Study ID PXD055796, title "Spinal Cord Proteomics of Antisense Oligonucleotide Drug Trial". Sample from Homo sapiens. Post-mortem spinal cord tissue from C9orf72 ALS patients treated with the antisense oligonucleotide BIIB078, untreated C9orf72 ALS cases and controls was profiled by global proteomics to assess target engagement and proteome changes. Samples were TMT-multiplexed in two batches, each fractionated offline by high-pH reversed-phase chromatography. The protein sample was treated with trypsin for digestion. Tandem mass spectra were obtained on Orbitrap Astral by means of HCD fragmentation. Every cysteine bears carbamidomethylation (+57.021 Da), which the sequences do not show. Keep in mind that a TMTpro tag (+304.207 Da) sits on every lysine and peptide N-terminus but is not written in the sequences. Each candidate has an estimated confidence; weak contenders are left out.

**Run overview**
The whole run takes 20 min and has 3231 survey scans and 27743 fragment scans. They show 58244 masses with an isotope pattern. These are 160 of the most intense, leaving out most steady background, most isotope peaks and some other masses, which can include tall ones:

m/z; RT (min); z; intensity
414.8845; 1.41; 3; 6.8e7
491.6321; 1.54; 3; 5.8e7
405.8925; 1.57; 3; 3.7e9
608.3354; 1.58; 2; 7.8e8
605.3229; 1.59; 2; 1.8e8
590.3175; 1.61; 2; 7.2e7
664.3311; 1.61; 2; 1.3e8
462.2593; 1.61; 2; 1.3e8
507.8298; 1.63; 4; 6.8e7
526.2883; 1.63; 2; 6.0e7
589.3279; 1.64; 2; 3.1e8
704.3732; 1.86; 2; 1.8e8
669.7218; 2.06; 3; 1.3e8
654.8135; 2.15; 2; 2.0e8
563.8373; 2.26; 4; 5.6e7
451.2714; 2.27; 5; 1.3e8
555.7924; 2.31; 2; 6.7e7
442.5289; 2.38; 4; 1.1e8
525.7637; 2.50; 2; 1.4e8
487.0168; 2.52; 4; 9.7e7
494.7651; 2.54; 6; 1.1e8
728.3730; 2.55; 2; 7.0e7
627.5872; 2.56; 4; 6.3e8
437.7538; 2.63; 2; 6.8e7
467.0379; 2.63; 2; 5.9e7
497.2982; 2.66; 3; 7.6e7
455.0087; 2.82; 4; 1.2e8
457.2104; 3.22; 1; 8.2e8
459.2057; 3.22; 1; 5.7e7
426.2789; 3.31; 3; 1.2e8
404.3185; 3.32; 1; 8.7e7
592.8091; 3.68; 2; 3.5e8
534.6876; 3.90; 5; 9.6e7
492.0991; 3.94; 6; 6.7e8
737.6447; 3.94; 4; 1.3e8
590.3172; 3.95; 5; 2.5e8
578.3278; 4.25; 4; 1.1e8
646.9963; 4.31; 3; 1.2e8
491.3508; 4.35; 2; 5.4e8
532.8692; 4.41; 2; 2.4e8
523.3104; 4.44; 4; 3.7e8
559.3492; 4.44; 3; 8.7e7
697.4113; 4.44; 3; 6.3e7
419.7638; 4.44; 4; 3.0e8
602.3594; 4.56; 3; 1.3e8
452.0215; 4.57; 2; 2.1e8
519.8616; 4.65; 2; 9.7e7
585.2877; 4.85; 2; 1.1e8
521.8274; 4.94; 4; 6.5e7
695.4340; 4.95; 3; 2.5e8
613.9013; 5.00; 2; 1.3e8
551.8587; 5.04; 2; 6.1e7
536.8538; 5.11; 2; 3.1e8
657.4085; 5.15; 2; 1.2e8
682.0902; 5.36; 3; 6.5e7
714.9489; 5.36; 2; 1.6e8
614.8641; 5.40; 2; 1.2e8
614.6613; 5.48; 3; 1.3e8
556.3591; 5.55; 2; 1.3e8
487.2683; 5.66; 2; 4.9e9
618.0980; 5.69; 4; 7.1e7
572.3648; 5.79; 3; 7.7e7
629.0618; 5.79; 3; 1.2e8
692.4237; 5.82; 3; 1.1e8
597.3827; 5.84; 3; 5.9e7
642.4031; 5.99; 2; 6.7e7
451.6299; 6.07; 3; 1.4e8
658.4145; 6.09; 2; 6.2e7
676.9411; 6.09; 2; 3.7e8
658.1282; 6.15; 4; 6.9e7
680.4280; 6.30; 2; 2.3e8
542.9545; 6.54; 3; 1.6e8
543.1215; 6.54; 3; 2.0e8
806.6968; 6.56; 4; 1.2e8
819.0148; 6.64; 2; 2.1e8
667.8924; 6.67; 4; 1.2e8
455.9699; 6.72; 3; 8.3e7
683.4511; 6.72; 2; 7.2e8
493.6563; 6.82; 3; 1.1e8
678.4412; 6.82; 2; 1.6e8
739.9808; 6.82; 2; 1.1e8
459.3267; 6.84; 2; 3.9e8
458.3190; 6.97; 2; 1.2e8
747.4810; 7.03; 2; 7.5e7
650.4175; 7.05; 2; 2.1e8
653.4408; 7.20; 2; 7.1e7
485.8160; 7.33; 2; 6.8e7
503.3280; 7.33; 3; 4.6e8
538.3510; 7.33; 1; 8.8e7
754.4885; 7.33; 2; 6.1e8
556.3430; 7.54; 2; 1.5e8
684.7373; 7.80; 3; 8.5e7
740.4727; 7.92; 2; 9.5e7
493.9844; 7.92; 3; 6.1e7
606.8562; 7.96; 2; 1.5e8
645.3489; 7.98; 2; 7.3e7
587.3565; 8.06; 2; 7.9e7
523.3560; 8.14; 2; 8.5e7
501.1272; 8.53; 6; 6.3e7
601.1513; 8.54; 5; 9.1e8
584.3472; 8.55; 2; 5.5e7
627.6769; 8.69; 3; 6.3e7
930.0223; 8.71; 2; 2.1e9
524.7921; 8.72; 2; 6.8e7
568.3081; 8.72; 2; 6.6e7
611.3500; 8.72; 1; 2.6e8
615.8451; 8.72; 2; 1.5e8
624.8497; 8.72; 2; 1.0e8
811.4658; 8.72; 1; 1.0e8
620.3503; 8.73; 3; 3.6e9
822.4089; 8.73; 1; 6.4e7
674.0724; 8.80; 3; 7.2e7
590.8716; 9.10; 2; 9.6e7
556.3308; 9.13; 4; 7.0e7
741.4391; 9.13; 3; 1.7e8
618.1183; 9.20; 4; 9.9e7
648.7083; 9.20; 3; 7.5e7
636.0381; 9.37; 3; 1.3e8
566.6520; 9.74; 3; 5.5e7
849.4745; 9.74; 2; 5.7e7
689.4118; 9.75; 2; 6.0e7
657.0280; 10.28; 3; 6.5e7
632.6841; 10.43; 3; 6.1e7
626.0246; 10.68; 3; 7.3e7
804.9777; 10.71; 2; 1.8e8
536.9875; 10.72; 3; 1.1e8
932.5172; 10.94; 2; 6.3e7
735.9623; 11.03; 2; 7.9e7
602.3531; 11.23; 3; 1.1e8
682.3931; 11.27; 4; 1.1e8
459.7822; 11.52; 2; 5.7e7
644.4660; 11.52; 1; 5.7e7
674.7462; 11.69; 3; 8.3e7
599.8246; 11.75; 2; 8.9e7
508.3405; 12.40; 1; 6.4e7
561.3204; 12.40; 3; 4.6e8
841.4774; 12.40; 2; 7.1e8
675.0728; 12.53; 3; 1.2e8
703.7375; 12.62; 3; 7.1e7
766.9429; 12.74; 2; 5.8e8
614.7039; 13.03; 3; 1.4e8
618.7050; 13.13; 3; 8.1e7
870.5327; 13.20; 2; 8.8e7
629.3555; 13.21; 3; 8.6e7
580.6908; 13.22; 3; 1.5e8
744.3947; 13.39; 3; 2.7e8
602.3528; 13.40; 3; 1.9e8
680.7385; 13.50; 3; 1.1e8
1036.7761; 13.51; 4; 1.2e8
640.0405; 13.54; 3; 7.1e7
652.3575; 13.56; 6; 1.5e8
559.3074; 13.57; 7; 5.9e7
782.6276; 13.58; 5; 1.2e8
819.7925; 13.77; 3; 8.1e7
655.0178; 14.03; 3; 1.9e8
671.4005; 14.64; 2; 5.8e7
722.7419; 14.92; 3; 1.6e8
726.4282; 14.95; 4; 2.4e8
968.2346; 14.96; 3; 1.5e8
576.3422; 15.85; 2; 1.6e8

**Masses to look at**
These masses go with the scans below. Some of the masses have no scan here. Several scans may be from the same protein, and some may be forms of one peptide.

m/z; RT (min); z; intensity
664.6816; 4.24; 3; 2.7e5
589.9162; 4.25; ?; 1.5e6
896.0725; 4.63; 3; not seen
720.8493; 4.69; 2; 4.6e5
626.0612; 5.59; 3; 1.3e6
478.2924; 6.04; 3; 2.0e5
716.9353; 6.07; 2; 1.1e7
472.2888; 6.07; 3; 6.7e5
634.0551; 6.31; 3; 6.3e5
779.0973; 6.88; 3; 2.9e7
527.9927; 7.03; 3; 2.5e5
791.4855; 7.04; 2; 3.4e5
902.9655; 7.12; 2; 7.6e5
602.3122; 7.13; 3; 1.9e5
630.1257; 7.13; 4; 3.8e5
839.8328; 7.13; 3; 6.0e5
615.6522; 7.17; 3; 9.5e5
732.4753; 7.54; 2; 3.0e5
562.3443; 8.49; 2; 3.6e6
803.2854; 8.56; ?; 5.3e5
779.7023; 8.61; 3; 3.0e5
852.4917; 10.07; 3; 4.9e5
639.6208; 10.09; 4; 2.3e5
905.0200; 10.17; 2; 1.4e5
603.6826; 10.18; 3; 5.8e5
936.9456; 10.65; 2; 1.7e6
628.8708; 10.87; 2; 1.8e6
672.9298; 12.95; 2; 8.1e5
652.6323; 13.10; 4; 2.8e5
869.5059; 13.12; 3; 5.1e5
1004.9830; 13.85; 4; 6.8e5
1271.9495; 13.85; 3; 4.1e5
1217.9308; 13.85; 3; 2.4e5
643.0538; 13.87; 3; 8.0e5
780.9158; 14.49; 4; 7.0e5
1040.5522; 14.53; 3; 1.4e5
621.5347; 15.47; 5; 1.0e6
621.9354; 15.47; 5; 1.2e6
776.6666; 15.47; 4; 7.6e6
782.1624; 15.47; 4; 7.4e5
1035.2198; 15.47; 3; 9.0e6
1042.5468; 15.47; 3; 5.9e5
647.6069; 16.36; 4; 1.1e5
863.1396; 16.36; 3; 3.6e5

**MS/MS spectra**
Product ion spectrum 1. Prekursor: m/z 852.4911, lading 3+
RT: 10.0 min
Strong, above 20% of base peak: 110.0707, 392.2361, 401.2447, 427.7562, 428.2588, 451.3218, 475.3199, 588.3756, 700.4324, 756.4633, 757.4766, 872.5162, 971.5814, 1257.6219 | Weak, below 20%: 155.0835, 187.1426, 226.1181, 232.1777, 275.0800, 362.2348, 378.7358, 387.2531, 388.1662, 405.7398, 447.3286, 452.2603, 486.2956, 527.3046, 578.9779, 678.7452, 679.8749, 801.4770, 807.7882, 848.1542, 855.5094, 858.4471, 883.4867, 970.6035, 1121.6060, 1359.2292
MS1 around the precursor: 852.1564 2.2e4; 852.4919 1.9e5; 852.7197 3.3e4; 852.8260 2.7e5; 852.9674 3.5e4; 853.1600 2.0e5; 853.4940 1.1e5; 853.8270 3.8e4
Best candidate: GLPQTAVCNLNITLPAHK
Confidence in the match: confident, 99%
Explained peaks: imm(H) at 110.0707, int(PQ) at 226.1181, int(CN) at 275.0800, b1 at 362.2348, y4²⁺ at 378.7358, int(CNL) at 388.1662, a2 at 447.3286, y1 at 451.3218, b2 at 475.3199, y2 at 588.3756, b4 at 700.4324, y4 at 756.4633, b5 at 801.4770, b6 at 872.5162, y6 at 970.6035, b7 at 971.5814

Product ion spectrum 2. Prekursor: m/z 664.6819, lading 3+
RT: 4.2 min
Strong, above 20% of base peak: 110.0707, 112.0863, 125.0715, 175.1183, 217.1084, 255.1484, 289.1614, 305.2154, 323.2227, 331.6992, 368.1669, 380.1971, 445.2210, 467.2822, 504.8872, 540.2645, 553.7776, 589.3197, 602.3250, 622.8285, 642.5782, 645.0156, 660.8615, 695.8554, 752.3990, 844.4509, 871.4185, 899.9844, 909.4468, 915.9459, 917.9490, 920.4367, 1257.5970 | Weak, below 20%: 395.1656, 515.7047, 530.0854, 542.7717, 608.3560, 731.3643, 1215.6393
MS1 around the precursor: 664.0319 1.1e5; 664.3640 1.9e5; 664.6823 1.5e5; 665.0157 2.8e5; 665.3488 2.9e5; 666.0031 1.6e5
Best candidate: SNRDELELELAENR
Confidence in the match: confident, 99%
Explained peaks: imm(R-NH3) at 112.0863, y1 at 175.1183, y2 at 289.1614, whole tag at 305.2154, b3²⁺ at 331.6992, b5-NH3²⁺ at 445.2210, y5 at 602.3250, b8-NH3²⁺ at 622.8285, b9²⁺ at 695.8554, y6 at 731.3643, b10²⁺ at 752.3990, y7 at 844.4509

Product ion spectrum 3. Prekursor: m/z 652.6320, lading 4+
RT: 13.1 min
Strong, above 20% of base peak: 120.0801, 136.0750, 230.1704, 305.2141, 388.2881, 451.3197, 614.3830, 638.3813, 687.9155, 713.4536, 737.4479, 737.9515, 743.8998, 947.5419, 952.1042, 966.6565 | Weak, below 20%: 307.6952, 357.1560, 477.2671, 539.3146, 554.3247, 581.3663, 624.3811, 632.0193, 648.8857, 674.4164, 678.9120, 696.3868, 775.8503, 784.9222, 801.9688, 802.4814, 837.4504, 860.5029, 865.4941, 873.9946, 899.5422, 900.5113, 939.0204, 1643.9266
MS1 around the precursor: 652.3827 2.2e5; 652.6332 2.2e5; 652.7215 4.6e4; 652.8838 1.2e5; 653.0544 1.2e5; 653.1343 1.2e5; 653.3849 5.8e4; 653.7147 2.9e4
Best candidate: YLDFKVVEGSFVYK isolated at M+1
Confidence in the match: confident, 99%
Explained peaks: imm(F) at 120.0801, imm(Y) at 136.0750, whole tag at 305.2141, y2²⁺ at 307.6952, y1 at 451.3197, b2 at 581.3663, y2 at 614.3830, b5²⁺ at 638.3813, b6-H2O²⁺ at 678.9120, b6²⁺ at 687.9155, b3 at 696.3868, y3 at 713.4536, b7²⁺ at 737.4479, b7²⁺ isotope at 737.9515, b8²⁺ at 801.9688, b10-NH3²⁺ at 865.4941, b10²⁺ at 873.9946, b11-NH3²⁺ at 939.0204, y5 at 947.5419

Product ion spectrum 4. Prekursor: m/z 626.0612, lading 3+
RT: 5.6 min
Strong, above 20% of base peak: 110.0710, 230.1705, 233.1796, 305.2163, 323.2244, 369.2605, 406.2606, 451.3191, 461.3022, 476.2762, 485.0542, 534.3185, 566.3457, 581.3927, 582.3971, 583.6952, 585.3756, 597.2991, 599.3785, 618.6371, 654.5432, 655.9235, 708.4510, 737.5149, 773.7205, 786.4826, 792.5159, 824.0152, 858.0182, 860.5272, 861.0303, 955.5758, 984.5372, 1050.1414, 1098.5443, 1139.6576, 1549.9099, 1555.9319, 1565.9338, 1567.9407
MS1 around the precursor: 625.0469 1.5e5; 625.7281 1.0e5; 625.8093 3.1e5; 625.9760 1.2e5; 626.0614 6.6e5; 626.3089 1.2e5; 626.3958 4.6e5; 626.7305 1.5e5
Best candidate: KPSYLIDK
Confidence in the match: confident, 99%
Explained peaks: whole tag at 305.2163, b1²⁺ at 369.2605, y1 at 451.3191, b3²⁺ at 461.3022, b4-NH3²⁺ at 534.3185, y2 at 566.3457, b5²⁺ at 599.3785, b6²⁺ at 655.9235, b1 at 737.5149, y4 at 792.5159, y5 at 955.5758, y7 at 1139.6576

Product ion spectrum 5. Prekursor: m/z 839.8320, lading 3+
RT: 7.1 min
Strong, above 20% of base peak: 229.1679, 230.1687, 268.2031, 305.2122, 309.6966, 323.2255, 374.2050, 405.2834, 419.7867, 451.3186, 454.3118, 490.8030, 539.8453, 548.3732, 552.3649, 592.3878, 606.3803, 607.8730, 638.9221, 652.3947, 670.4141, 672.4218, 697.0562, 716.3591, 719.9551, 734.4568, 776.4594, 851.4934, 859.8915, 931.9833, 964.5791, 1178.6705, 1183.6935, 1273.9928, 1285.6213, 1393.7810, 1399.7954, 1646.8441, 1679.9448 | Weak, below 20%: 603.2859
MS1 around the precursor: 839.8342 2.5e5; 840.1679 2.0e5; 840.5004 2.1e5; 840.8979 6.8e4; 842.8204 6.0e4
Best candidate: TKPYIQVDIGGGQTK
Confidence in the match: confident, 99%
Explained peaks: whole tag at 305.2122, int(PYI) at 374.2050, b2²⁺ at 419.7867, y1 at 451.3186, y2 at 552.3649, b5²⁺ at 606.3803, b6²⁺ at 670.4141, int(PYIQVD) at 716.3591, b7²⁺ at 719.9551, y5-H2O at 776.4594, y6 at 851.4934, y7 at 964.5791, y9 at 1178.6705, y13 at 1679.9448

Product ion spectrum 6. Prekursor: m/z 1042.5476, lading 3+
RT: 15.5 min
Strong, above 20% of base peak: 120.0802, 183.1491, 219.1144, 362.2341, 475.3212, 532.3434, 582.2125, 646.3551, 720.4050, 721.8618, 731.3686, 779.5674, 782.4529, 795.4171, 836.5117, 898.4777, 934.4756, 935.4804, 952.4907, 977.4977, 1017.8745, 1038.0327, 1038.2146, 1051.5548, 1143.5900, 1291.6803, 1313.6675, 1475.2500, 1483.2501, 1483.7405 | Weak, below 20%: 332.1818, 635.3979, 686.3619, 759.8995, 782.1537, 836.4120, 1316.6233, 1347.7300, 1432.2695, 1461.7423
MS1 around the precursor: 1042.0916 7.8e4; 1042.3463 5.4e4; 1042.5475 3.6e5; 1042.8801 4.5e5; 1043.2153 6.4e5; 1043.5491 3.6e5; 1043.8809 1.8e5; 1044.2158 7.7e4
Best candidate: GIGMGMTVPISFAVFPNEDGSLQK with a sodium ion in place of a proton (+21.982 Da); the site is not settled
Confidence in the match: tentative, 40%
Other possibilities: other [tentative, 60%]
Explained peaks: imm(F) at 120.0802, b1 at 362.2341, b2 at 475.3212, b3 at 532.3434, b5 at 720.4050, y10-H2O²⁺ at 721.8618, y5 at 836.5117, b7-H2O at 934.4756, b7-H2O isotope at 935.4804, b7 at 952.4907, y16²⁺ at 1038.0327, b8 at 1051.5548, y9 at 1313.6675

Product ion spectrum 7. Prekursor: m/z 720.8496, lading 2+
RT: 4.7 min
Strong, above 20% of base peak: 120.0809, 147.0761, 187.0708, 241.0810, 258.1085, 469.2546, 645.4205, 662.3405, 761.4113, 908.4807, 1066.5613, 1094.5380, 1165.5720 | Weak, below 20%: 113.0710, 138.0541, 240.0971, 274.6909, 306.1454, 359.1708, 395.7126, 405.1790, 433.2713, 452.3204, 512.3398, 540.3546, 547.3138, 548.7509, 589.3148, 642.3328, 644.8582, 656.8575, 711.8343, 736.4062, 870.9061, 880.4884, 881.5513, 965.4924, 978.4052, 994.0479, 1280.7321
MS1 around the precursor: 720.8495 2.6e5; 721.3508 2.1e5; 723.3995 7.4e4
Best candidate: QNDVFGEAEQ
Confidence in the match: confident, 99%
Explained peaks: imm(F) at 120.0809, y1 at 147.0761, int(GE) at 187.0708, y2-H2O at 258.1085, b1 at 433.2713, b2 at 547.3138, b3 at 662.3405, precursor-H2O²⁺ at 711.8343, b4 at 761.4113, b5 at 908.4807, b6 at 965.4924, b7 at 1094.5380, b8 at 1165.5720

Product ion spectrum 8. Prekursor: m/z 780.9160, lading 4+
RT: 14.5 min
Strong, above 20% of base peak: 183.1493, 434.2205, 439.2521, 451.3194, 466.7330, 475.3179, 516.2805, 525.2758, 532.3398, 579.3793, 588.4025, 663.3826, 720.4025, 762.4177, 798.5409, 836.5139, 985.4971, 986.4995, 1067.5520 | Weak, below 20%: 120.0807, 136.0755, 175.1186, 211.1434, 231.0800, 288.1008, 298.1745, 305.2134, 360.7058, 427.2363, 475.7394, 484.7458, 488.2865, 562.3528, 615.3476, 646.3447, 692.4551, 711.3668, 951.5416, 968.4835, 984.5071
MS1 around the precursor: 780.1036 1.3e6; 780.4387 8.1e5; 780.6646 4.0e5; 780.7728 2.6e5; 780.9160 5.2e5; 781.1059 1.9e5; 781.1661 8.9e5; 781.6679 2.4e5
Best candidate: GIGMGM[Oxidation]TVPISFAVFPNEDGSLQK isolated at M+1
Confidence in the match: confident, 99%
Explained peaks: imm(F) at 120.0807, int(PI-CO) at 183.1493, int(PI) at 211.1434, int(TVP) at 298.1745, whole tag at 305.2134, y1 at 451.3194, b2 at 475.3179, int(PISFA) at 516.2805, b3 at 532.3398, y2-NH3 at 562.3528, y2 at 579.3793, int(PISFAV) at 615.3476, y9²⁺ at 646.3447, b4 at 663.3826, y3 at 692.4551, y10-NH3²⁺ at 711.3668, b5 at 720.4025, y5 at 836.5139, y6 at 951.5416, b7 at 968.4835, b8 at 1067.5520

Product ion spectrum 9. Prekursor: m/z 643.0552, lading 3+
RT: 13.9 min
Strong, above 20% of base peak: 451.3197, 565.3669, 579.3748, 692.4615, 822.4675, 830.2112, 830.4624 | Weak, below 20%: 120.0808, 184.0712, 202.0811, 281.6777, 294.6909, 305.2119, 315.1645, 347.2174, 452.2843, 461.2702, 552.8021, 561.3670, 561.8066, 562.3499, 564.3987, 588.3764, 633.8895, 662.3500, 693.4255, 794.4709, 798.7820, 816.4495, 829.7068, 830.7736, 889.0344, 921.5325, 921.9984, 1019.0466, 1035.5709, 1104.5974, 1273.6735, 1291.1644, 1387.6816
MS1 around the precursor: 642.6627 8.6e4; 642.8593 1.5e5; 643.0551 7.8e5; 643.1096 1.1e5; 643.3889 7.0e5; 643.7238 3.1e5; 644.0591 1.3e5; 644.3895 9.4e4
Best candidate: FLQEVNSLIQK
Confidence in the match: confident, 99%
Explained peaks: imm(F) at 120.0808, int(NS-H2O) at 184.0712, int(NS) at 202.0811, y2-NH3²⁺ at 281.6777, whole tag at 305.2119, int(NSL) at 315.1645, y1 at 451.3197, b1 at 452.2843, y2-H2O at 561.3670, y2-NH3 at 562.3499, b2 at 565.3669, y2 at 579.3748, y3 at 692.4615, b3 at 693.4255, a4 at 794.4709, b4 at 822.4675, b5 at 921.5325, b6 at 1035.5709, b7-H2O at 1104.5974

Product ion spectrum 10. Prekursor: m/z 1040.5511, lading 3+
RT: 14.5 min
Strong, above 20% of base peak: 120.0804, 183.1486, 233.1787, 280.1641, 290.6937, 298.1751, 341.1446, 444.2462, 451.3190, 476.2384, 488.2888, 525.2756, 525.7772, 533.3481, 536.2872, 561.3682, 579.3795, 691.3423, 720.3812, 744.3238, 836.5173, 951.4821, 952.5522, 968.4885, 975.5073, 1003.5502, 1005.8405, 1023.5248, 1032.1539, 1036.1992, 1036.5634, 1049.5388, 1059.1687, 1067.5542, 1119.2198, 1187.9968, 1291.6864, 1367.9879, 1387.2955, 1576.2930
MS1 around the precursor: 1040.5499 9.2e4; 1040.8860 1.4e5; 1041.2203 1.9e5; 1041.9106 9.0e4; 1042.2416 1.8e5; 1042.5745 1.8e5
Best candidate: GIGMGM[Oxidation]TVPISFAVFPNEDGSLQK
Confidence in the match: tentative, 45%
Other possibilities: GIGM[Oxidation]GMTVPISFAVFPNEDGSLQK [tentative, 40%]
Positional isomers that this scan does not fully resolve.
Explained peaks (best match): imm(F) at 120.0804, int(TVP-H2O) at 280.1641, int(TVP) at 298.1751, int(PNE) at 341.1446, y1 at 451.3190, y2-H2O at 561.3682, y2 at 579.3795, y5 at 836.5173, b7 at 968.4885, b8-H2O at 1049.5388, b8 at 1067.5542, y9 at 1291.6864

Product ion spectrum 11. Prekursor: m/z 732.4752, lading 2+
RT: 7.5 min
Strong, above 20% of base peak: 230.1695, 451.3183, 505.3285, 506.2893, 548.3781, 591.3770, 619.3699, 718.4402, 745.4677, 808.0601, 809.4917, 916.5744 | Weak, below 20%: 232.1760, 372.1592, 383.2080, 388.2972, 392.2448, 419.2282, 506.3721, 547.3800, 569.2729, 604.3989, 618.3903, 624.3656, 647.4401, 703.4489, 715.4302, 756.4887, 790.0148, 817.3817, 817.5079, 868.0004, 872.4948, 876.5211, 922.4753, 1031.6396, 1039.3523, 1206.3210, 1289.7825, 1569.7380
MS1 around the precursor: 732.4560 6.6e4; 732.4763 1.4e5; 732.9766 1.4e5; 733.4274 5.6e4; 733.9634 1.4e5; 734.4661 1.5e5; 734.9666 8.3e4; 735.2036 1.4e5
Best candidate: SLVNVVPK
Confidence in the match: confident, 99%
Explained peaks: b1 at 392.2448, y1 at 451.3183, b2 at 505.3285, b3 at 604.3989, y3 at 647.4401, b4 at 718.4402, b5 at 817.5079, b6 at 916.5744

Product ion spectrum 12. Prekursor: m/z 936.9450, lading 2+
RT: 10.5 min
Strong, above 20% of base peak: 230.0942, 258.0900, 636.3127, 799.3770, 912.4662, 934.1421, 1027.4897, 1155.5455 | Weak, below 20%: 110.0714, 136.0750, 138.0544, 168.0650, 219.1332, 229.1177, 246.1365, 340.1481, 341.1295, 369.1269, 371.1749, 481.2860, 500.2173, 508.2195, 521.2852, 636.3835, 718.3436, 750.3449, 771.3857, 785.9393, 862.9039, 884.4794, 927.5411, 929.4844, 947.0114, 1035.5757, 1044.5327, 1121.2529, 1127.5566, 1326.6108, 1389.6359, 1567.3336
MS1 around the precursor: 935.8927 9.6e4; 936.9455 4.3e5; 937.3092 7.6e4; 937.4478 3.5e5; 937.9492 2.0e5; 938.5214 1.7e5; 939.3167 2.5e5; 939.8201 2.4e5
Best candidate: TDDYLDQPCLETV
Confidence in the match: confident, 99%
Explained peaks: imm(Y) at 136.0750, y2 at 219.1332, int(LD) at 229.1177, int(PC-CO) at 230.0942, int(PC) at 258.0900, int(PCL) at 371.1749, int(PCLE) at 500.2173, b2 at 521.2852, b3 at 636.3127, y6 at 718.3436, a4 at 771.3857, b4 at 799.3770, b5 at 912.4662, b6 at 1027.4897, a7 at 1127.5566, b7 at 1155.5455

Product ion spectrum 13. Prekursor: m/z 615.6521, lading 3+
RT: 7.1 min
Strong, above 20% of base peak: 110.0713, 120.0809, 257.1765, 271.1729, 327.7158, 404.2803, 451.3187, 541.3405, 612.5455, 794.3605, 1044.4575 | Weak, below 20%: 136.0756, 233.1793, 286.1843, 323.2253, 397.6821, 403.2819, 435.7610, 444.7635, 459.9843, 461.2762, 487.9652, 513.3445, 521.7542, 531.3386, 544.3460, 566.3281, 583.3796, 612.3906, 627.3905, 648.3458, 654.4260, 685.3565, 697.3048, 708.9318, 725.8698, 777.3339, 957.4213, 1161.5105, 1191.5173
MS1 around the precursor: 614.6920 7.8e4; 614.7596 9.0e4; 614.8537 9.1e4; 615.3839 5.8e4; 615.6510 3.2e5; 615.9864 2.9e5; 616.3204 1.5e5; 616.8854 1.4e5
Best candidate: VHLFSYPCSQFR
Confidence in the match: confident, 99%
Explained peaks: imm(H) at 110.0713, imm(F) at 120.0809, imm(Y) at 136.0756, b2²⁺ at 271.1729, b3²⁺ at 327.7158, y6²⁺ at 397.6821, b1 at 404.2803, b5-H2O²⁺ at 435.7610, b5²⁺ at 444.7635, a2 at 513.3445, b2 at 541.3405, b3 at 654.4260, y5 at 697.3048, y6-NH3 at 777.3339, y6 at 794.3605, y7 at 957.4213, y8 at 1044.4575, y9 at 1191.5173

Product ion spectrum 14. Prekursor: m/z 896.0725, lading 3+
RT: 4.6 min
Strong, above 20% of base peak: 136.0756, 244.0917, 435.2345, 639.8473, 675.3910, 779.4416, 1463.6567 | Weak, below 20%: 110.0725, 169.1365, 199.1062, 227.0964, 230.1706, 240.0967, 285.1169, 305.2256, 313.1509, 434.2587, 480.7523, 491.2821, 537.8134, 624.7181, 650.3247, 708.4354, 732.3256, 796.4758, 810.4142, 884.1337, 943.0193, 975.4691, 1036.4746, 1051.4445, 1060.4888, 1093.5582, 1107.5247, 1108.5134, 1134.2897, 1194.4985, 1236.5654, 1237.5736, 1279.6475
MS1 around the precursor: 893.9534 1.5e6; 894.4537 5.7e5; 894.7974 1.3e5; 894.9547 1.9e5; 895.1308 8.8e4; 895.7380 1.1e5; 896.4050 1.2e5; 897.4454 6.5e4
Best candidate: EGYQDYYPEEANGNTGASPYR isolated at M+1
Confidence in the match: fairly confident, 90%
Explained peaks: imm(Y) at 136.0756, int(GASP) at 313.1509, b1 at 434.2587, y3 at 435.2345, b2 at 491.2821, y6 at 650.3247, y10 at 1036.4746, b6 at 1060.4888, y11 at 1107.5247, y12 at 1236.5654, y12 isotope at 1237.5736

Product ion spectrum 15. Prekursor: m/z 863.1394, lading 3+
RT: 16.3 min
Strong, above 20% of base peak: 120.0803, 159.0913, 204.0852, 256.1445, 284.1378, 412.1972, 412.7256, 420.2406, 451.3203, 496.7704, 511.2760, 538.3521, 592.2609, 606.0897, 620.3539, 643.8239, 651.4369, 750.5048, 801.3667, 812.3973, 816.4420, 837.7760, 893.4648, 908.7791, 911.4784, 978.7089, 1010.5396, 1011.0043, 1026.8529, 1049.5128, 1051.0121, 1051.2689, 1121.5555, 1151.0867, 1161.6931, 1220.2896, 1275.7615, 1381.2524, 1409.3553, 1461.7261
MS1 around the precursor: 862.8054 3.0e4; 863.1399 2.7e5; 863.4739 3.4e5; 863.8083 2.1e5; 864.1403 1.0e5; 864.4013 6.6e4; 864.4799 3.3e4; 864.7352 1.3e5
Best candidate: N[Deamidated]SLFGSVETWPWQVLSK
Confidence in the match: confident, 99%
Explained peaks: imm(F) at 120.0803, imm(W) at 159.0913, int(PWQ) at 412.1972, b1 at 420.2406, y1 at 451.3203, y2 at 538.3521, b3 at 620.3539, y3 at 651.4369, y4 at 750.5048, b6-H2O at 893.4648, b6 at 911.4784, b7 at 1010.5396, y7 at 1161.6931

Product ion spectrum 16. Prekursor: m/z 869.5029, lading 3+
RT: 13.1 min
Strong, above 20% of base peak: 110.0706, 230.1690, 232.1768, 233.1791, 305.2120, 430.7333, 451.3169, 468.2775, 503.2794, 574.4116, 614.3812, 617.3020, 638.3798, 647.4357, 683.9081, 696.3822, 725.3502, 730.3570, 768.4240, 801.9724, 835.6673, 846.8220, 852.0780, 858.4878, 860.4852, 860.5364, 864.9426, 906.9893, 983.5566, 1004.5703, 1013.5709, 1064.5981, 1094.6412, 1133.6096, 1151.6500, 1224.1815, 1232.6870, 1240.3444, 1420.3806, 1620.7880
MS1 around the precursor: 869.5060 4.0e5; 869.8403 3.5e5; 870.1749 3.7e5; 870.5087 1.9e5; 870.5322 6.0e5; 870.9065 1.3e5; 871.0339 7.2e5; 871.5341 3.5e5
Best candidate: YLDFKVVEGSFVYK
Confidence in the match: confident, 99%
Explained peaks: whole tag at 305.2120, y1 at 451.3169, b1 at 468.2775, y2 at 614.3812, b5²⁺ at 638.3798, b3 at 696.3822, b8²⁺ at 801.9724, y6 at 1004.5703, y12²⁺ at 1013.5709, y7 at 1133.6096, y8 at 1232.6870

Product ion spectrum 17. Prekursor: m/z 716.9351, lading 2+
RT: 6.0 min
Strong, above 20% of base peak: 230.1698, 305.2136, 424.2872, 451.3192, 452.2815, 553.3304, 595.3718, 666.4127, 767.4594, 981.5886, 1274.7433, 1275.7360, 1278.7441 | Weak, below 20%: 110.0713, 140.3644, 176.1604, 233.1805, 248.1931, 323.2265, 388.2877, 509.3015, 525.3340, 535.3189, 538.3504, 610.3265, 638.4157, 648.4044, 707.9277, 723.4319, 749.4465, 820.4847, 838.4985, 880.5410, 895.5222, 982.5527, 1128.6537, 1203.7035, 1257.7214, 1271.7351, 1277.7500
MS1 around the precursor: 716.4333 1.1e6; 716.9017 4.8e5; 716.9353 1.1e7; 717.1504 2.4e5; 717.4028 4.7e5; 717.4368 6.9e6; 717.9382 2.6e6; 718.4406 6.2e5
Best candidate: FTITAGSK
Confidence in the match: confident, 99%
Explained peaks: whole tag at 305.2136, a1 at 424.2872, y1 at 451.3192, b1 at 452.2815, a2 at 525.3340, b2-H2O at 535.3189, y2 at 538.3504, b2 at 553.3304, y3 at 595.3718, a3 at 638.4157, b3-H2O at 648.4044, b3 at 666.4127, precursor-H2O²⁺ at 707.9277, b4-H2O at 749.4465, b4 at 767.4594, b5-H2O at 820.4847, b5 at 838.4985, y6 at 880.5410, b6 at 895.5222, y7 at 981.5886, b7 at 982.5527

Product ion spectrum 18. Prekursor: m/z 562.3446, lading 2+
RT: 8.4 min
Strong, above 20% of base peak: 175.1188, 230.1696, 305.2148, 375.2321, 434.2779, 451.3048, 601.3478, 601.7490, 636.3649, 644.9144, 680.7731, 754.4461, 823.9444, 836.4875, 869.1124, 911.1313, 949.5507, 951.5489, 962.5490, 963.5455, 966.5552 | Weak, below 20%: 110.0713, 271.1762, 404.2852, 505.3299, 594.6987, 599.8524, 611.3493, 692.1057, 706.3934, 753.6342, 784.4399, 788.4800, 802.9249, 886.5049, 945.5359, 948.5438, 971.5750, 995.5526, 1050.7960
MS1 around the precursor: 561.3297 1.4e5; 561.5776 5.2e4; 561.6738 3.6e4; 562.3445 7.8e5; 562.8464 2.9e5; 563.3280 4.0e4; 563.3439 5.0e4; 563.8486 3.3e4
Best candidate: LSMLSIR
Confidence in the match: confident, 98%
Explained peaks: y1 at 175.1188, y2-NH3 at 271.1762, whole tag at 305.2148, y3 at 375.2321, b2 at 505.3299, y5-H2O at 601.3478, b3 at 636.3649, y6 at 706.3934, b5 at 836.4875

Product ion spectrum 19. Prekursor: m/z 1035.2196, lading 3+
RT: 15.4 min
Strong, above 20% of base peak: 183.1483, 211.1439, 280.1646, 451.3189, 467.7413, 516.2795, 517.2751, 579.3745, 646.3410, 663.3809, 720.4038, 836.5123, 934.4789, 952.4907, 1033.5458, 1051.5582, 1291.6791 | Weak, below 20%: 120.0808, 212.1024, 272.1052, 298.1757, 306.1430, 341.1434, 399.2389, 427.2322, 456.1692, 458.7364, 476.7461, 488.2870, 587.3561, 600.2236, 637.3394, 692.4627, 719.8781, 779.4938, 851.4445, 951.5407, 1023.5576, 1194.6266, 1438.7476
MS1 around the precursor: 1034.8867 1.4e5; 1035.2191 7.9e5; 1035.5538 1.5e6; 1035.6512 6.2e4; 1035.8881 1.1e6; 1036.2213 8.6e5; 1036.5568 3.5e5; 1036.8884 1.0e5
Best candidate: GIGMGMTVPISFAVFPNEDGSLQK
Confidence in the match: confident, 99%
Explained peaks: imm(F) at 120.0808, int(PI-CO) at 183.1483, int(PI) at 211.1439, int(PN) at 212.1024, int(TVP-H2O) at 280.1646, int(TVP) at 298.1757, int(SFA) at 306.1430, int(PNE) at 341.1434, y1 at 451.3189, int(PNED) at 456.1692, int(PISFA) at 516.2795, y2 at 579.3745, int(PNEDGS) at 600.2236, y9-H2O²⁺ at 637.3394, y9²⁺ at 646.3410, b4 at 663.3809, y3 at 692.4627, y10²⁺ at 719.8781, b5 at 720.4038, y4 at 779.4938, y5 at 836.5123, b6 at 851.4445, b7-H2O at 934.4789, y6 at 951.5407, b7 at 952.4907, a8 at 1023.5576, b8-H2O at 1033.5458, b8 at 1051.5582, y8 at 1194.6266, y9 at 1291.6791, y10 at 1438.7476

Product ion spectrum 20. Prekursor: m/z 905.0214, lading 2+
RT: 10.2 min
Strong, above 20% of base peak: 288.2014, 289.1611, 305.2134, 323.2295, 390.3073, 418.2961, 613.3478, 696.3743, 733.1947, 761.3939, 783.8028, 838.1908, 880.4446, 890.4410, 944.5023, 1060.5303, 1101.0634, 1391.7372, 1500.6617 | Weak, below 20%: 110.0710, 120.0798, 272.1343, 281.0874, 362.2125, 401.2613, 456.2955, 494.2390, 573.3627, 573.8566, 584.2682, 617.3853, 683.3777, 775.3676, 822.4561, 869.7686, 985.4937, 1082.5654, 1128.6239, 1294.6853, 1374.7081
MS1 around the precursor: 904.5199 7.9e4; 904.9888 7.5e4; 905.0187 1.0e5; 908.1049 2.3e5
Best candidate: LPPVLSHPIFDNR
Confidence in the match: confident, 99%
Explained peaks: imm(H) at 110.0710, imm(F) at 120.0798, y2-NH3 at 272.1343, y2 at 289.1611, whole tag at 305.2134, a1 at 390.3073, b1 at 418.2961, y12²⁺ at 696.3743, y6 at 761.3939, y7-H2O at 880.4446, y8 at 985.4937, y11 at 1294.6853, y12-NH3 at 1374.7081, y12 at 1391.7372

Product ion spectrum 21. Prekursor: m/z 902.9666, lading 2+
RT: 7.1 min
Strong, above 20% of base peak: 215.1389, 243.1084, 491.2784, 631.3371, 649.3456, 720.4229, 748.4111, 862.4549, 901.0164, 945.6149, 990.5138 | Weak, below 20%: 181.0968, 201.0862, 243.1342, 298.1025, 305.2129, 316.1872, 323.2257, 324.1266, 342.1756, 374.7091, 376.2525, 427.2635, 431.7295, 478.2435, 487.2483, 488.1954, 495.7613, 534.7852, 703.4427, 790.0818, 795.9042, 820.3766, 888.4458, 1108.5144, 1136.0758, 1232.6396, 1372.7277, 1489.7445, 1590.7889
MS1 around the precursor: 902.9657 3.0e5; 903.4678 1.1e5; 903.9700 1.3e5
Best candidate: ADGTVNQIEGEATPV
Confidence in the match: confident, 99%
Explained peaks: int(EA) at 201.0862, y2 at 215.1389, int(NQ) at 243.1084, int(IE) at 243.1342, whole tag at 305.2129, y3 at 316.1872, int(VNQ) at 342.1756, b1 at 376.2525, b2 at 491.2784, b4-H2O at 631.3371, b4 at 649.3456, a5 at 720.4229, b5 at 748.4111, b6 at 862.4549, b7 at 990.5138, b9 at 1232.6396, b12 at 1489.7445, b13 at 1590.7889

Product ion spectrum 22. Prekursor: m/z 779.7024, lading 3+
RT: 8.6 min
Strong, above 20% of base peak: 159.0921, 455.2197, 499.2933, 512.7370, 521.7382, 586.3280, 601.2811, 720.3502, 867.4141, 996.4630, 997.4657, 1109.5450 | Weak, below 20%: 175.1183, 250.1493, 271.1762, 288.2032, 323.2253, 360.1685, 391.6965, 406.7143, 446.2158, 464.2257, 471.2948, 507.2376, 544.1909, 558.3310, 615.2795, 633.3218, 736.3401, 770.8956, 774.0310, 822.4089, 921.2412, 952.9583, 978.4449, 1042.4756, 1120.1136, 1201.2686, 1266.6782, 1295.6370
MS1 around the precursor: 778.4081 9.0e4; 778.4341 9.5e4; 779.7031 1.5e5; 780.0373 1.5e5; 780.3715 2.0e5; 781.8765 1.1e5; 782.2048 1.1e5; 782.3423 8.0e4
Best candidate: GHSPEDDWIEFSSEEIR
Confidence in the match: confident, 99%
Explained peaks: imm(W) at 159.0921, y1 at 175.1183, b2²⁺ at 250.1493, y2-NH3 at 271.1762, y2 at 288.2032, b5²⁺ at 406.7143, b6-H2O²⁺ at 455.2197, b6²⁺ at 464.2257, a2 at 471.2948, b2 at 499.2933, b7-H2O²⁺ at 512.7370, b7²⁺ at 521.7382, a3 at 558.3310, b3 at 586.3280, y5 at 633.3218, y6 at 720.3502, precursor-NH3³⁺ at 774.0310, y7 at 867.4141, y8-H2O at 978.4449, y8 at 996.4630, y8 isotope at 997.4657, b7 at 1042.4756, y9 at 1109.5450, y10 at 1295.6370

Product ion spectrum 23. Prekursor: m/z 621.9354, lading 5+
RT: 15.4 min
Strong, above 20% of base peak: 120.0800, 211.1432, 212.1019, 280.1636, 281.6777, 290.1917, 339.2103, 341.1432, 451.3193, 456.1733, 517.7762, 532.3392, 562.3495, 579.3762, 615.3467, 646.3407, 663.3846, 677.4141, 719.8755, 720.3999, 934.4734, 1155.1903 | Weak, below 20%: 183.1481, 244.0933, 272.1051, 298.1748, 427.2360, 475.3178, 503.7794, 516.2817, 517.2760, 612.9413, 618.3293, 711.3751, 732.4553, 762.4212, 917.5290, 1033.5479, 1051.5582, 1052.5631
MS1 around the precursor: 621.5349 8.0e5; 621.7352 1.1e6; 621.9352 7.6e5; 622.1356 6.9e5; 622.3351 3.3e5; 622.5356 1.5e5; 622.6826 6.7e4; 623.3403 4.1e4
Best candidate: GIGMGMTVPISFAVFPNEDGSLQK isolated at M+2
Confidence in the match: fairly confident, 90%
Explained peaks: imm(F) at 120.0800, int(PI-CO) at 183.1481, int(PI) at 211.1432, int(PN) at 212.1019, int(NE) at 244.0933, int(TVP-H2O) at 280.1636, y2-NH3²⁺ at 281.6777, y2²⁺ at 290.1917, int(TVP) at 298.1748, int(PNE) at 341.1432, y1 at 451.3193, int(PNED) at 456.1733, b2 at 475.3178, int(PISFA) at 516.2817, b3 at 532.3392, y2-NH3 at 562.3495, y2 at 579.3762, int(PISFAV) at 615.3467, y9²⁺ at 646.3407, b4 at 663.3846, y10²⁺ at 719.8755, b5 at 720.3999, b7-H2O at 934.4734, b8-H2O at 1033.5479, b8 at 1051.5582, b8 isotope at 1052.5631

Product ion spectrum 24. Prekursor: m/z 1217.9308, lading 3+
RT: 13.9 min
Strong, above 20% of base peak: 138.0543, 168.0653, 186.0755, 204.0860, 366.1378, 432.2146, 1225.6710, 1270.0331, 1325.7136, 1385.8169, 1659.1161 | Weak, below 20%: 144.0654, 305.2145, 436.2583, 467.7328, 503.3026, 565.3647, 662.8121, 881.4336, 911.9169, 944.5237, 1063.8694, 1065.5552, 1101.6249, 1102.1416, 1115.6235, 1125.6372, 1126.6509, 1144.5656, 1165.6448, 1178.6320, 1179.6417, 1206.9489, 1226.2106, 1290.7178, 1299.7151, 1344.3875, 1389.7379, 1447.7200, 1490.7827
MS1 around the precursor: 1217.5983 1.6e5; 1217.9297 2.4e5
Best candidate: no reliable match

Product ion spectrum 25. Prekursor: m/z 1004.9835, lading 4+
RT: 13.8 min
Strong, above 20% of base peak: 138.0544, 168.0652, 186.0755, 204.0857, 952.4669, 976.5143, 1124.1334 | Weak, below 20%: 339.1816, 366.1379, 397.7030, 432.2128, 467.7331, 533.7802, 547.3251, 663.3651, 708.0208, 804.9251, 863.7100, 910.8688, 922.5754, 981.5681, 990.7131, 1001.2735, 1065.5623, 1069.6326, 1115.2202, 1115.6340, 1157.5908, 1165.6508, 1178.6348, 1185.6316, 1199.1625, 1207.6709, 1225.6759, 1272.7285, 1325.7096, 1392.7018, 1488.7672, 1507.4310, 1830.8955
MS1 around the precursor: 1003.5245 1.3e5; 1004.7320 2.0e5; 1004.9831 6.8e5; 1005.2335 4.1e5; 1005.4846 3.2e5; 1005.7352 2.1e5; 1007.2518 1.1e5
Best candidate: MTQESALIFPFLNK with an N-glycan of about 1769 Da, composition not settled, taking the precursor as the M+1 isotope peak
Confidence in the match: fairly confident, 90%
Explained peaks: ox HexNAc fragment at 138.0544, ox HexNAc-2H2O at 168.0652, ox HexNAc-H2O at 186.0755, ox HexNAc at 204.0857, ox HexHexNAc at 366.1379, y5 at 922.5754, b6 at 952.4669, b7 at 1065.5623, y6 at 1069.6326, Y0²⁺ at 1124.1334, b8 at 1178.6348, Y1²⁺ at 1225.6759, b9 at 1325.7096

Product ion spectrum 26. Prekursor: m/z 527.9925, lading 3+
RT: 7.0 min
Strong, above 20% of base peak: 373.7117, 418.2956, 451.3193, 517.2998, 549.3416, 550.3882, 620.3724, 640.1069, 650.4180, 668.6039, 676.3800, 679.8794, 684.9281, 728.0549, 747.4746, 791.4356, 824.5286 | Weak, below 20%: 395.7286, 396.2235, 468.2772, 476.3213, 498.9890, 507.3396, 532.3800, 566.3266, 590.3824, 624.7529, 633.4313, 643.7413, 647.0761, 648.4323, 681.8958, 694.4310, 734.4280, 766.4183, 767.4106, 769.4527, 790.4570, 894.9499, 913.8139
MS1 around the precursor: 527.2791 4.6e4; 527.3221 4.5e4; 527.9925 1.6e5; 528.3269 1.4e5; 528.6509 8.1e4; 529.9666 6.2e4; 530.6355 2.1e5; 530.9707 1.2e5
Best candidate: LMANGQLVK
Confidence in the match: confident, 99%
Explained peaks: b1 at 418.2956, y1 at 451.3193, y2-H2O at 532.3800, b2 at 549.3416, y2 at 550.3882, b3 at 620.3724, b4 at 734.4280, b5 at 791.4356

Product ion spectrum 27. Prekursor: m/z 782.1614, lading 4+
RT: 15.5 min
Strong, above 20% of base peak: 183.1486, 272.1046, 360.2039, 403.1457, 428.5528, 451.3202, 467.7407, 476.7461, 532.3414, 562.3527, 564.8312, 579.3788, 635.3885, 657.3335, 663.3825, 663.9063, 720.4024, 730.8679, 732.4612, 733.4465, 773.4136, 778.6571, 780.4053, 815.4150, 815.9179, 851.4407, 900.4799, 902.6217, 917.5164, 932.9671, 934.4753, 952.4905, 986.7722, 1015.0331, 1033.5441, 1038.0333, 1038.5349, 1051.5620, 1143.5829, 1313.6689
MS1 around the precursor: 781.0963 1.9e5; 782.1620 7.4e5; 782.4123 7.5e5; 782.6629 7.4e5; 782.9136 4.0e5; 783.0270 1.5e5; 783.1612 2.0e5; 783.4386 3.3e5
Compared with scan 19, the neutral mass is about 21.98 Da heavier. Recurring here: scan 19's b4, b5, b6, b7, b8, y1 and y2. Moved by the same mass, divided by the ion's charge: scan 19's y9 to 1313.6689, y9²⁺ to 657.3335, y10²⁺ to 730.8679.
Best candidate: GIGMGMTVPISFAVFPNEDGSLQK with a sodium ion in place of a proton (+21.982 Da) (unlocalised)
Confidence in the match: fairly confident, 90%
Explained peaks: y1 at 451.3202, b3 at 532.3414, y2-NH3 at 562.3527, y2 at 579.3788, a4 at 635.3885, y9²⁺ at 657.3335, b4 at 663.3825, b5 at 720.4024, y10²⁺ at 730.8679, y11²⁺ at 780.4053, y12²⁺ at 815.9179, b6 at 851.4407, y14²⁺ at 932.9671, b7-H2O at 934.4753, b7 at 952.4905, b8-H2O at 1033.5441, y16²⁺ at 1038.0333, b8 at 1051.5620, y9 at 1313.6689

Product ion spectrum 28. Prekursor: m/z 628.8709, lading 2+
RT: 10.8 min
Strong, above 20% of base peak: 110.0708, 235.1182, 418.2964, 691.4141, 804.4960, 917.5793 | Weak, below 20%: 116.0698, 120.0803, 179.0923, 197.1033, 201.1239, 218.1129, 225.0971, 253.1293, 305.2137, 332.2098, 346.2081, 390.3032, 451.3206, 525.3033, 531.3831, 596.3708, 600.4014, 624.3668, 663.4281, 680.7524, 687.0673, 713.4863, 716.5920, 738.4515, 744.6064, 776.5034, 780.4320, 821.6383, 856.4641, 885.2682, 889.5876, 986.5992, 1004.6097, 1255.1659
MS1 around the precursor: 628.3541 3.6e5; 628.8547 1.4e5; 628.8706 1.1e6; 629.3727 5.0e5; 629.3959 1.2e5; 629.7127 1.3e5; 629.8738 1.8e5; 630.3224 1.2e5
Best candidate: IICILSHP
Confidence in the match: confident, 99%
Explained peaks: imm(H) at 110.0708, y1 at 116.0698, int(SH-CO) at 197.1033, int(LS) at 201.1239, int(SH) at 225.0971, y2-H2O at 235.1182, y2 at 253.1293, whole tag at 305.2137, a1 at 390.3032, b1 at 418.2964, b2 at 531.3831, b3 at 691.4141, a4 at 776.5034, b4 at 804.4960, a5 at 889.5876, b5 at 917.5793, b6-H2O at 986.5992, b6 at 1004.6097

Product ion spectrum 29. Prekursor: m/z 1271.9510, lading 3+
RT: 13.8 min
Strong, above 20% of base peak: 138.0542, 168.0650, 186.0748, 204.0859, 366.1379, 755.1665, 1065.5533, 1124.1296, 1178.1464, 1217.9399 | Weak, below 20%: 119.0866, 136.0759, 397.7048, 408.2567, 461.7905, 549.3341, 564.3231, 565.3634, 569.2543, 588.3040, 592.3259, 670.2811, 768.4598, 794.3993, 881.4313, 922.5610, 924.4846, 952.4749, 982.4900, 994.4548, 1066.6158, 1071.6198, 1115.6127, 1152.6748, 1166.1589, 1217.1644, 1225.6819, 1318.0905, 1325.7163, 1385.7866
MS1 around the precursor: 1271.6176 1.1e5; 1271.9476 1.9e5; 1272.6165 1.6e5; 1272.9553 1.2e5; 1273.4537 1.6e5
Best candidate: MTQESALIFPFLNK plus an N-glycan near 1566 Da; its composition is open, taking the precursor as the M+1 isotope peak
Confidence in the match: fairly confident, 90%
Explained peaks: ox HexNAc fragment at 138.0542, ox HexNAc-2H2O at 168.0650, ox HexNAc-H2O at 186.0748, ox HexNAc at 204.0859, ox HexHexNAc at 366.1379, a1 at 408.2567, y5²⁺ at 461.7905, y2 at 565.3634, b4 at 794.3993, b5 at 881.4313, y5 at 922.5610, b6 at 952.4749, b7 at 1065.5533, Y0²⁺ at 1124.1296, Y1²⁺ at 1225.6819, b9 at 1325.7163

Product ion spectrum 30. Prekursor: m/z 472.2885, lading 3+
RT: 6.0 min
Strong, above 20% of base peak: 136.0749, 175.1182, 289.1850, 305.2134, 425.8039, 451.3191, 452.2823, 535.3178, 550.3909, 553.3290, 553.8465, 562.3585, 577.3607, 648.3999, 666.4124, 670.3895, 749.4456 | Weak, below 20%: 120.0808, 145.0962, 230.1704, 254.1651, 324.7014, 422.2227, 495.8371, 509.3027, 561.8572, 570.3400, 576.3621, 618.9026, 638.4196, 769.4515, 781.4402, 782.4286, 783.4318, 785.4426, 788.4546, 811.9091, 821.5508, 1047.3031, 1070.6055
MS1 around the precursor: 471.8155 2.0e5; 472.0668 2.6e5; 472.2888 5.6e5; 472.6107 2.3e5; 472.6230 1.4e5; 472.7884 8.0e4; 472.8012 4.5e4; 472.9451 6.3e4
Against scan 17, the neutral mass is about 18.01 Da lighter. Recurring here: that scan's b1, b2, b3 and y1. Shifted by that mass: that scan's y3 to 577.3607.
Best candidate: FTITAGS[Dehydrated]K
Confidence in the match: fairly confident, 90%
Explained peaks: imm(F) at 120.0808, y3²⁺ at 289.1850, whole tag at 305.2134, y4²⁺ at 324.7014, y1 at 451.3191, b1 at 452.2823, b2-H2O at 535.3178, b2 at 553.3290, y3 at 577.3607, a3 at 638.4196, y4 at 648.3999, b3 at 666.4124, y5 at 749.4456

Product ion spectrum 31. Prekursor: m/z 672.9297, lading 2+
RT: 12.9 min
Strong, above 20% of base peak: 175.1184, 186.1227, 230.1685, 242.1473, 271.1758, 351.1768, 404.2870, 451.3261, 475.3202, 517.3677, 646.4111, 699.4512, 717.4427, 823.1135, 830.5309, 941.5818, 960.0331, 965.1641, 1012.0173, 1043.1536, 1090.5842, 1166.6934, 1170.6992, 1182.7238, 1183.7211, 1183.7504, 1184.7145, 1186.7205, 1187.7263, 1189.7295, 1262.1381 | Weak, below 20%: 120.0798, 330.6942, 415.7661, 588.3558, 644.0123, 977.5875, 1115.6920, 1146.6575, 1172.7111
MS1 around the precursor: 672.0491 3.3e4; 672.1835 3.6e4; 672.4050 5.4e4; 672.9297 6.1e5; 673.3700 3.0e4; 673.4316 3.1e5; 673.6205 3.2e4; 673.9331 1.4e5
Best candidate: VLEALQVLR
Confidence in the match: confident, 99%
Explained peaks: y1 at 175.1184, y2-NH3 at 271.1758, b1 at 404.2870, b2 at 517.3677, b3 at 646.4111, y6 at 699.4512, b4 at 717.4427, b5 at 830.5309, y8 at 941.5818

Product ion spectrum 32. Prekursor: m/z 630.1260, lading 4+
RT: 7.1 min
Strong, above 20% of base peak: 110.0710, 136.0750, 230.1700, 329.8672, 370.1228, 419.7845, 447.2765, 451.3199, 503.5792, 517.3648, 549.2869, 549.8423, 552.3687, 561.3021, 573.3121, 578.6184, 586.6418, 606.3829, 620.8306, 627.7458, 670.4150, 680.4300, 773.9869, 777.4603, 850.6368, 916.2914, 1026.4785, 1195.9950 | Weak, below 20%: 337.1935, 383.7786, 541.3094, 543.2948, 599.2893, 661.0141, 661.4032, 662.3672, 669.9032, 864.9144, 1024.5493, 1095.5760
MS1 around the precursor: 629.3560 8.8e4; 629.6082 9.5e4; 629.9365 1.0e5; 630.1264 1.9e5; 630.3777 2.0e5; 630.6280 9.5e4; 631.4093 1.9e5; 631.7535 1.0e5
Same neutral mass as scan 5, at another charge and at about the same time. The peaks in common include scan 5's b2²⁺, b5²⁺, b6²⁺, y1 and y2.
Best candidate: TKPYIQVDIGGGQTK
Confidence in the match: confident, 99%
Explained peaks: imm(Y) at 136.0750, b2²⁺ at 419.7845, y1 at 451.3199, b4²⁺ at 549.8423, y2 at 552.3687, b5²⁺ at 606.3829, b6-H2O²⁺ at 661.4032, b6²⁺ at 670.4150, y3 at 680.4300, b8²⁺ at 777.4603

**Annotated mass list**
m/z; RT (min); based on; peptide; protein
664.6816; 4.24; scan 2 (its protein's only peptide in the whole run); SNRDELELELAENR; NUMA1 (rests on one peptide)
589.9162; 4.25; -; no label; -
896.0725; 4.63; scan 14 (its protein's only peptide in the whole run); EGYQDYYPEEANGNTGASPYR isolated at M+1; APBA2 (rests on one peptide)
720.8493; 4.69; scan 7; QNDVFGEAEQ; GDI1
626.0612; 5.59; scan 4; KPSYLIDK; NCKAP1
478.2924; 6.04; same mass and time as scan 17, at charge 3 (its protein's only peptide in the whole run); FTITAGSK; FABP1 (rests on one peptide)
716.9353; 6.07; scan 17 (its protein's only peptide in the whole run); FTITAGSK; FABP1 (rests on one peptide)
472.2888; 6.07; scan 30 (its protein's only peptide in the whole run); FTITAGS[Dehydrated]K; FABP1 (rests on one peptide)
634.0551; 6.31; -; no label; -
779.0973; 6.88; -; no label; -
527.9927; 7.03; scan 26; LMANGQLVK; GDI1 (or a close relative)
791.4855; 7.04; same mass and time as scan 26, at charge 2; LMANGQLVK; GDI1 (or a close relative)
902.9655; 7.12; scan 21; ADGTVNQIEGEATPV; APOD
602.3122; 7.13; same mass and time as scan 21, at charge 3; ADGTVNQIEGEATPV; APOD
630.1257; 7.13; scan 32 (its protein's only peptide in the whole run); TKPYIQVDIGGGQTK; HSPA5 (rests on one peptide)
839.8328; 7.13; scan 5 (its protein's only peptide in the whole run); TKPYIQVDIGGGQTK; HSPA5 (rests on one peptide)
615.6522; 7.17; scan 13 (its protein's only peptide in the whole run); VHLFSYPCSQFR; EML1 (rests on one peptide)
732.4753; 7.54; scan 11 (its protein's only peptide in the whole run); SLVNVVPK; CDK5 (rests on one peptide)
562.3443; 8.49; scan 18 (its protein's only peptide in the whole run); LSMLSIR; SHOC2 (rests on one peptide)
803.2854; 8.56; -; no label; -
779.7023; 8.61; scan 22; GHSPEDDWIEFSSEEIR; ANK3
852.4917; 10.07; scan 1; GLPQTAVCNLNITLPAHK; ANK3
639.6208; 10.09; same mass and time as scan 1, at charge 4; GLPQTAVCNLNITLPAHK; ANK3
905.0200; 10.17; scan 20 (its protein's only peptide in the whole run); LPPVLSHPIFDNR; RELA (rests on one peptide)
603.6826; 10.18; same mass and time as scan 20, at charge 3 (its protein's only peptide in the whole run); LPPVLSHPIFDNR; RELA (rests on one peptide)
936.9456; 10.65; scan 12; TDDYLDQPCLETV; GDI1
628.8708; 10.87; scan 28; IICILSHP; GDI1
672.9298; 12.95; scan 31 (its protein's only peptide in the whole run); VLEALQVLR; WDR26 (rests on one peptide)
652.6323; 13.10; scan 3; YLDFKVVEGSFVYK isolated at M+1; GDI1
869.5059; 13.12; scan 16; YLDFKVVEGSFVYK; GDI1
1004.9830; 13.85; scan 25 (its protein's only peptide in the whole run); MTQESALIFPFLNK plus an N-glycan near 1769 Da; its composition is open, taking the precursor as the M+1 isotope peak; CADM3 (rests on one peptide)
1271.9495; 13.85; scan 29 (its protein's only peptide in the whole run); MTQESALIFPFLNK, glycosylated (about 1566 Da of glycan, composition uncertain), taking the precursor as the M+1 isotope peak; CADM3 (rests on one peptide)
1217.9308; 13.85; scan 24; no label; -
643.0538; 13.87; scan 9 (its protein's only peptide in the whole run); FLQEVNSLIQK; HECTD4 (rests on one peptide)
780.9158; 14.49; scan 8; GIGMGM[Oxidation]TVPISFAVFPNEDGSLQK isolated at M+1; HEBP1
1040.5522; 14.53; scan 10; GIGMGM[Oxidation]TVPISFAVFPNEDGSLQK (site uncertain); HEBP1
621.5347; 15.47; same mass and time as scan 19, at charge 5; GIGMGMTVPISFAVFPNEDGSLQK; HEBP1
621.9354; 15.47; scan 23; GIGMGMTVPISFAVFPNEDGSLQK isolated at M+2; HEBP1
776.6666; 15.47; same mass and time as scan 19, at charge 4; GIGMGMTVPISFAVFPNEDGSLQK; HEBP1
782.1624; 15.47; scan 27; GIGMGMTVPISFAVFPNEDGSLQK + a sodium ion in place of a proton (+21.982 Da) (site open); HEBP1
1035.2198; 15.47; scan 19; GIGMGMTVPISFAVFPNEDGSLQK; HEBP1
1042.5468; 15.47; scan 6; GIGMGMTVPISFAVFPNEDGSLQK and a sodium ion in place of a proton (+21.982 Da), position not fixed by the fragments (only a guess); HEBP1, if the peptide is right
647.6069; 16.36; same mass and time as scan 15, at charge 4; N[Deamidated]SLFGSVETWPWQVLSK; HEBP1
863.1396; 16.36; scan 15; N[Deamidated]SLFGSVETWPWQVLSK; HEBP1

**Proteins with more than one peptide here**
- Scans 1 and 22: 2 peptides of Ankyrin-3 (ANK3, Q12955). These scans cover residues 1423-1440 and 1982-1998 of its 4377 residues.
- Scans 3, 7, 12, 16, 26 and 28: 5 peptides of Rab GDP dissociation inhibitor alpha (GDI1, P31150). These scans cover residues 81-89, 99-112, 194-206, 300-307 and 438-447 of its 447 residues. 1 of the peptides could also come from a close relative.
- Scans 8, 10, 15, 19, 23 and 27: 2 peptides of Heme-binding protein 1 (HEBP1, Q9NRV9). These scans cover residues 7-23 and 73-96 of its 189 residues. Scan 6 may belong here too.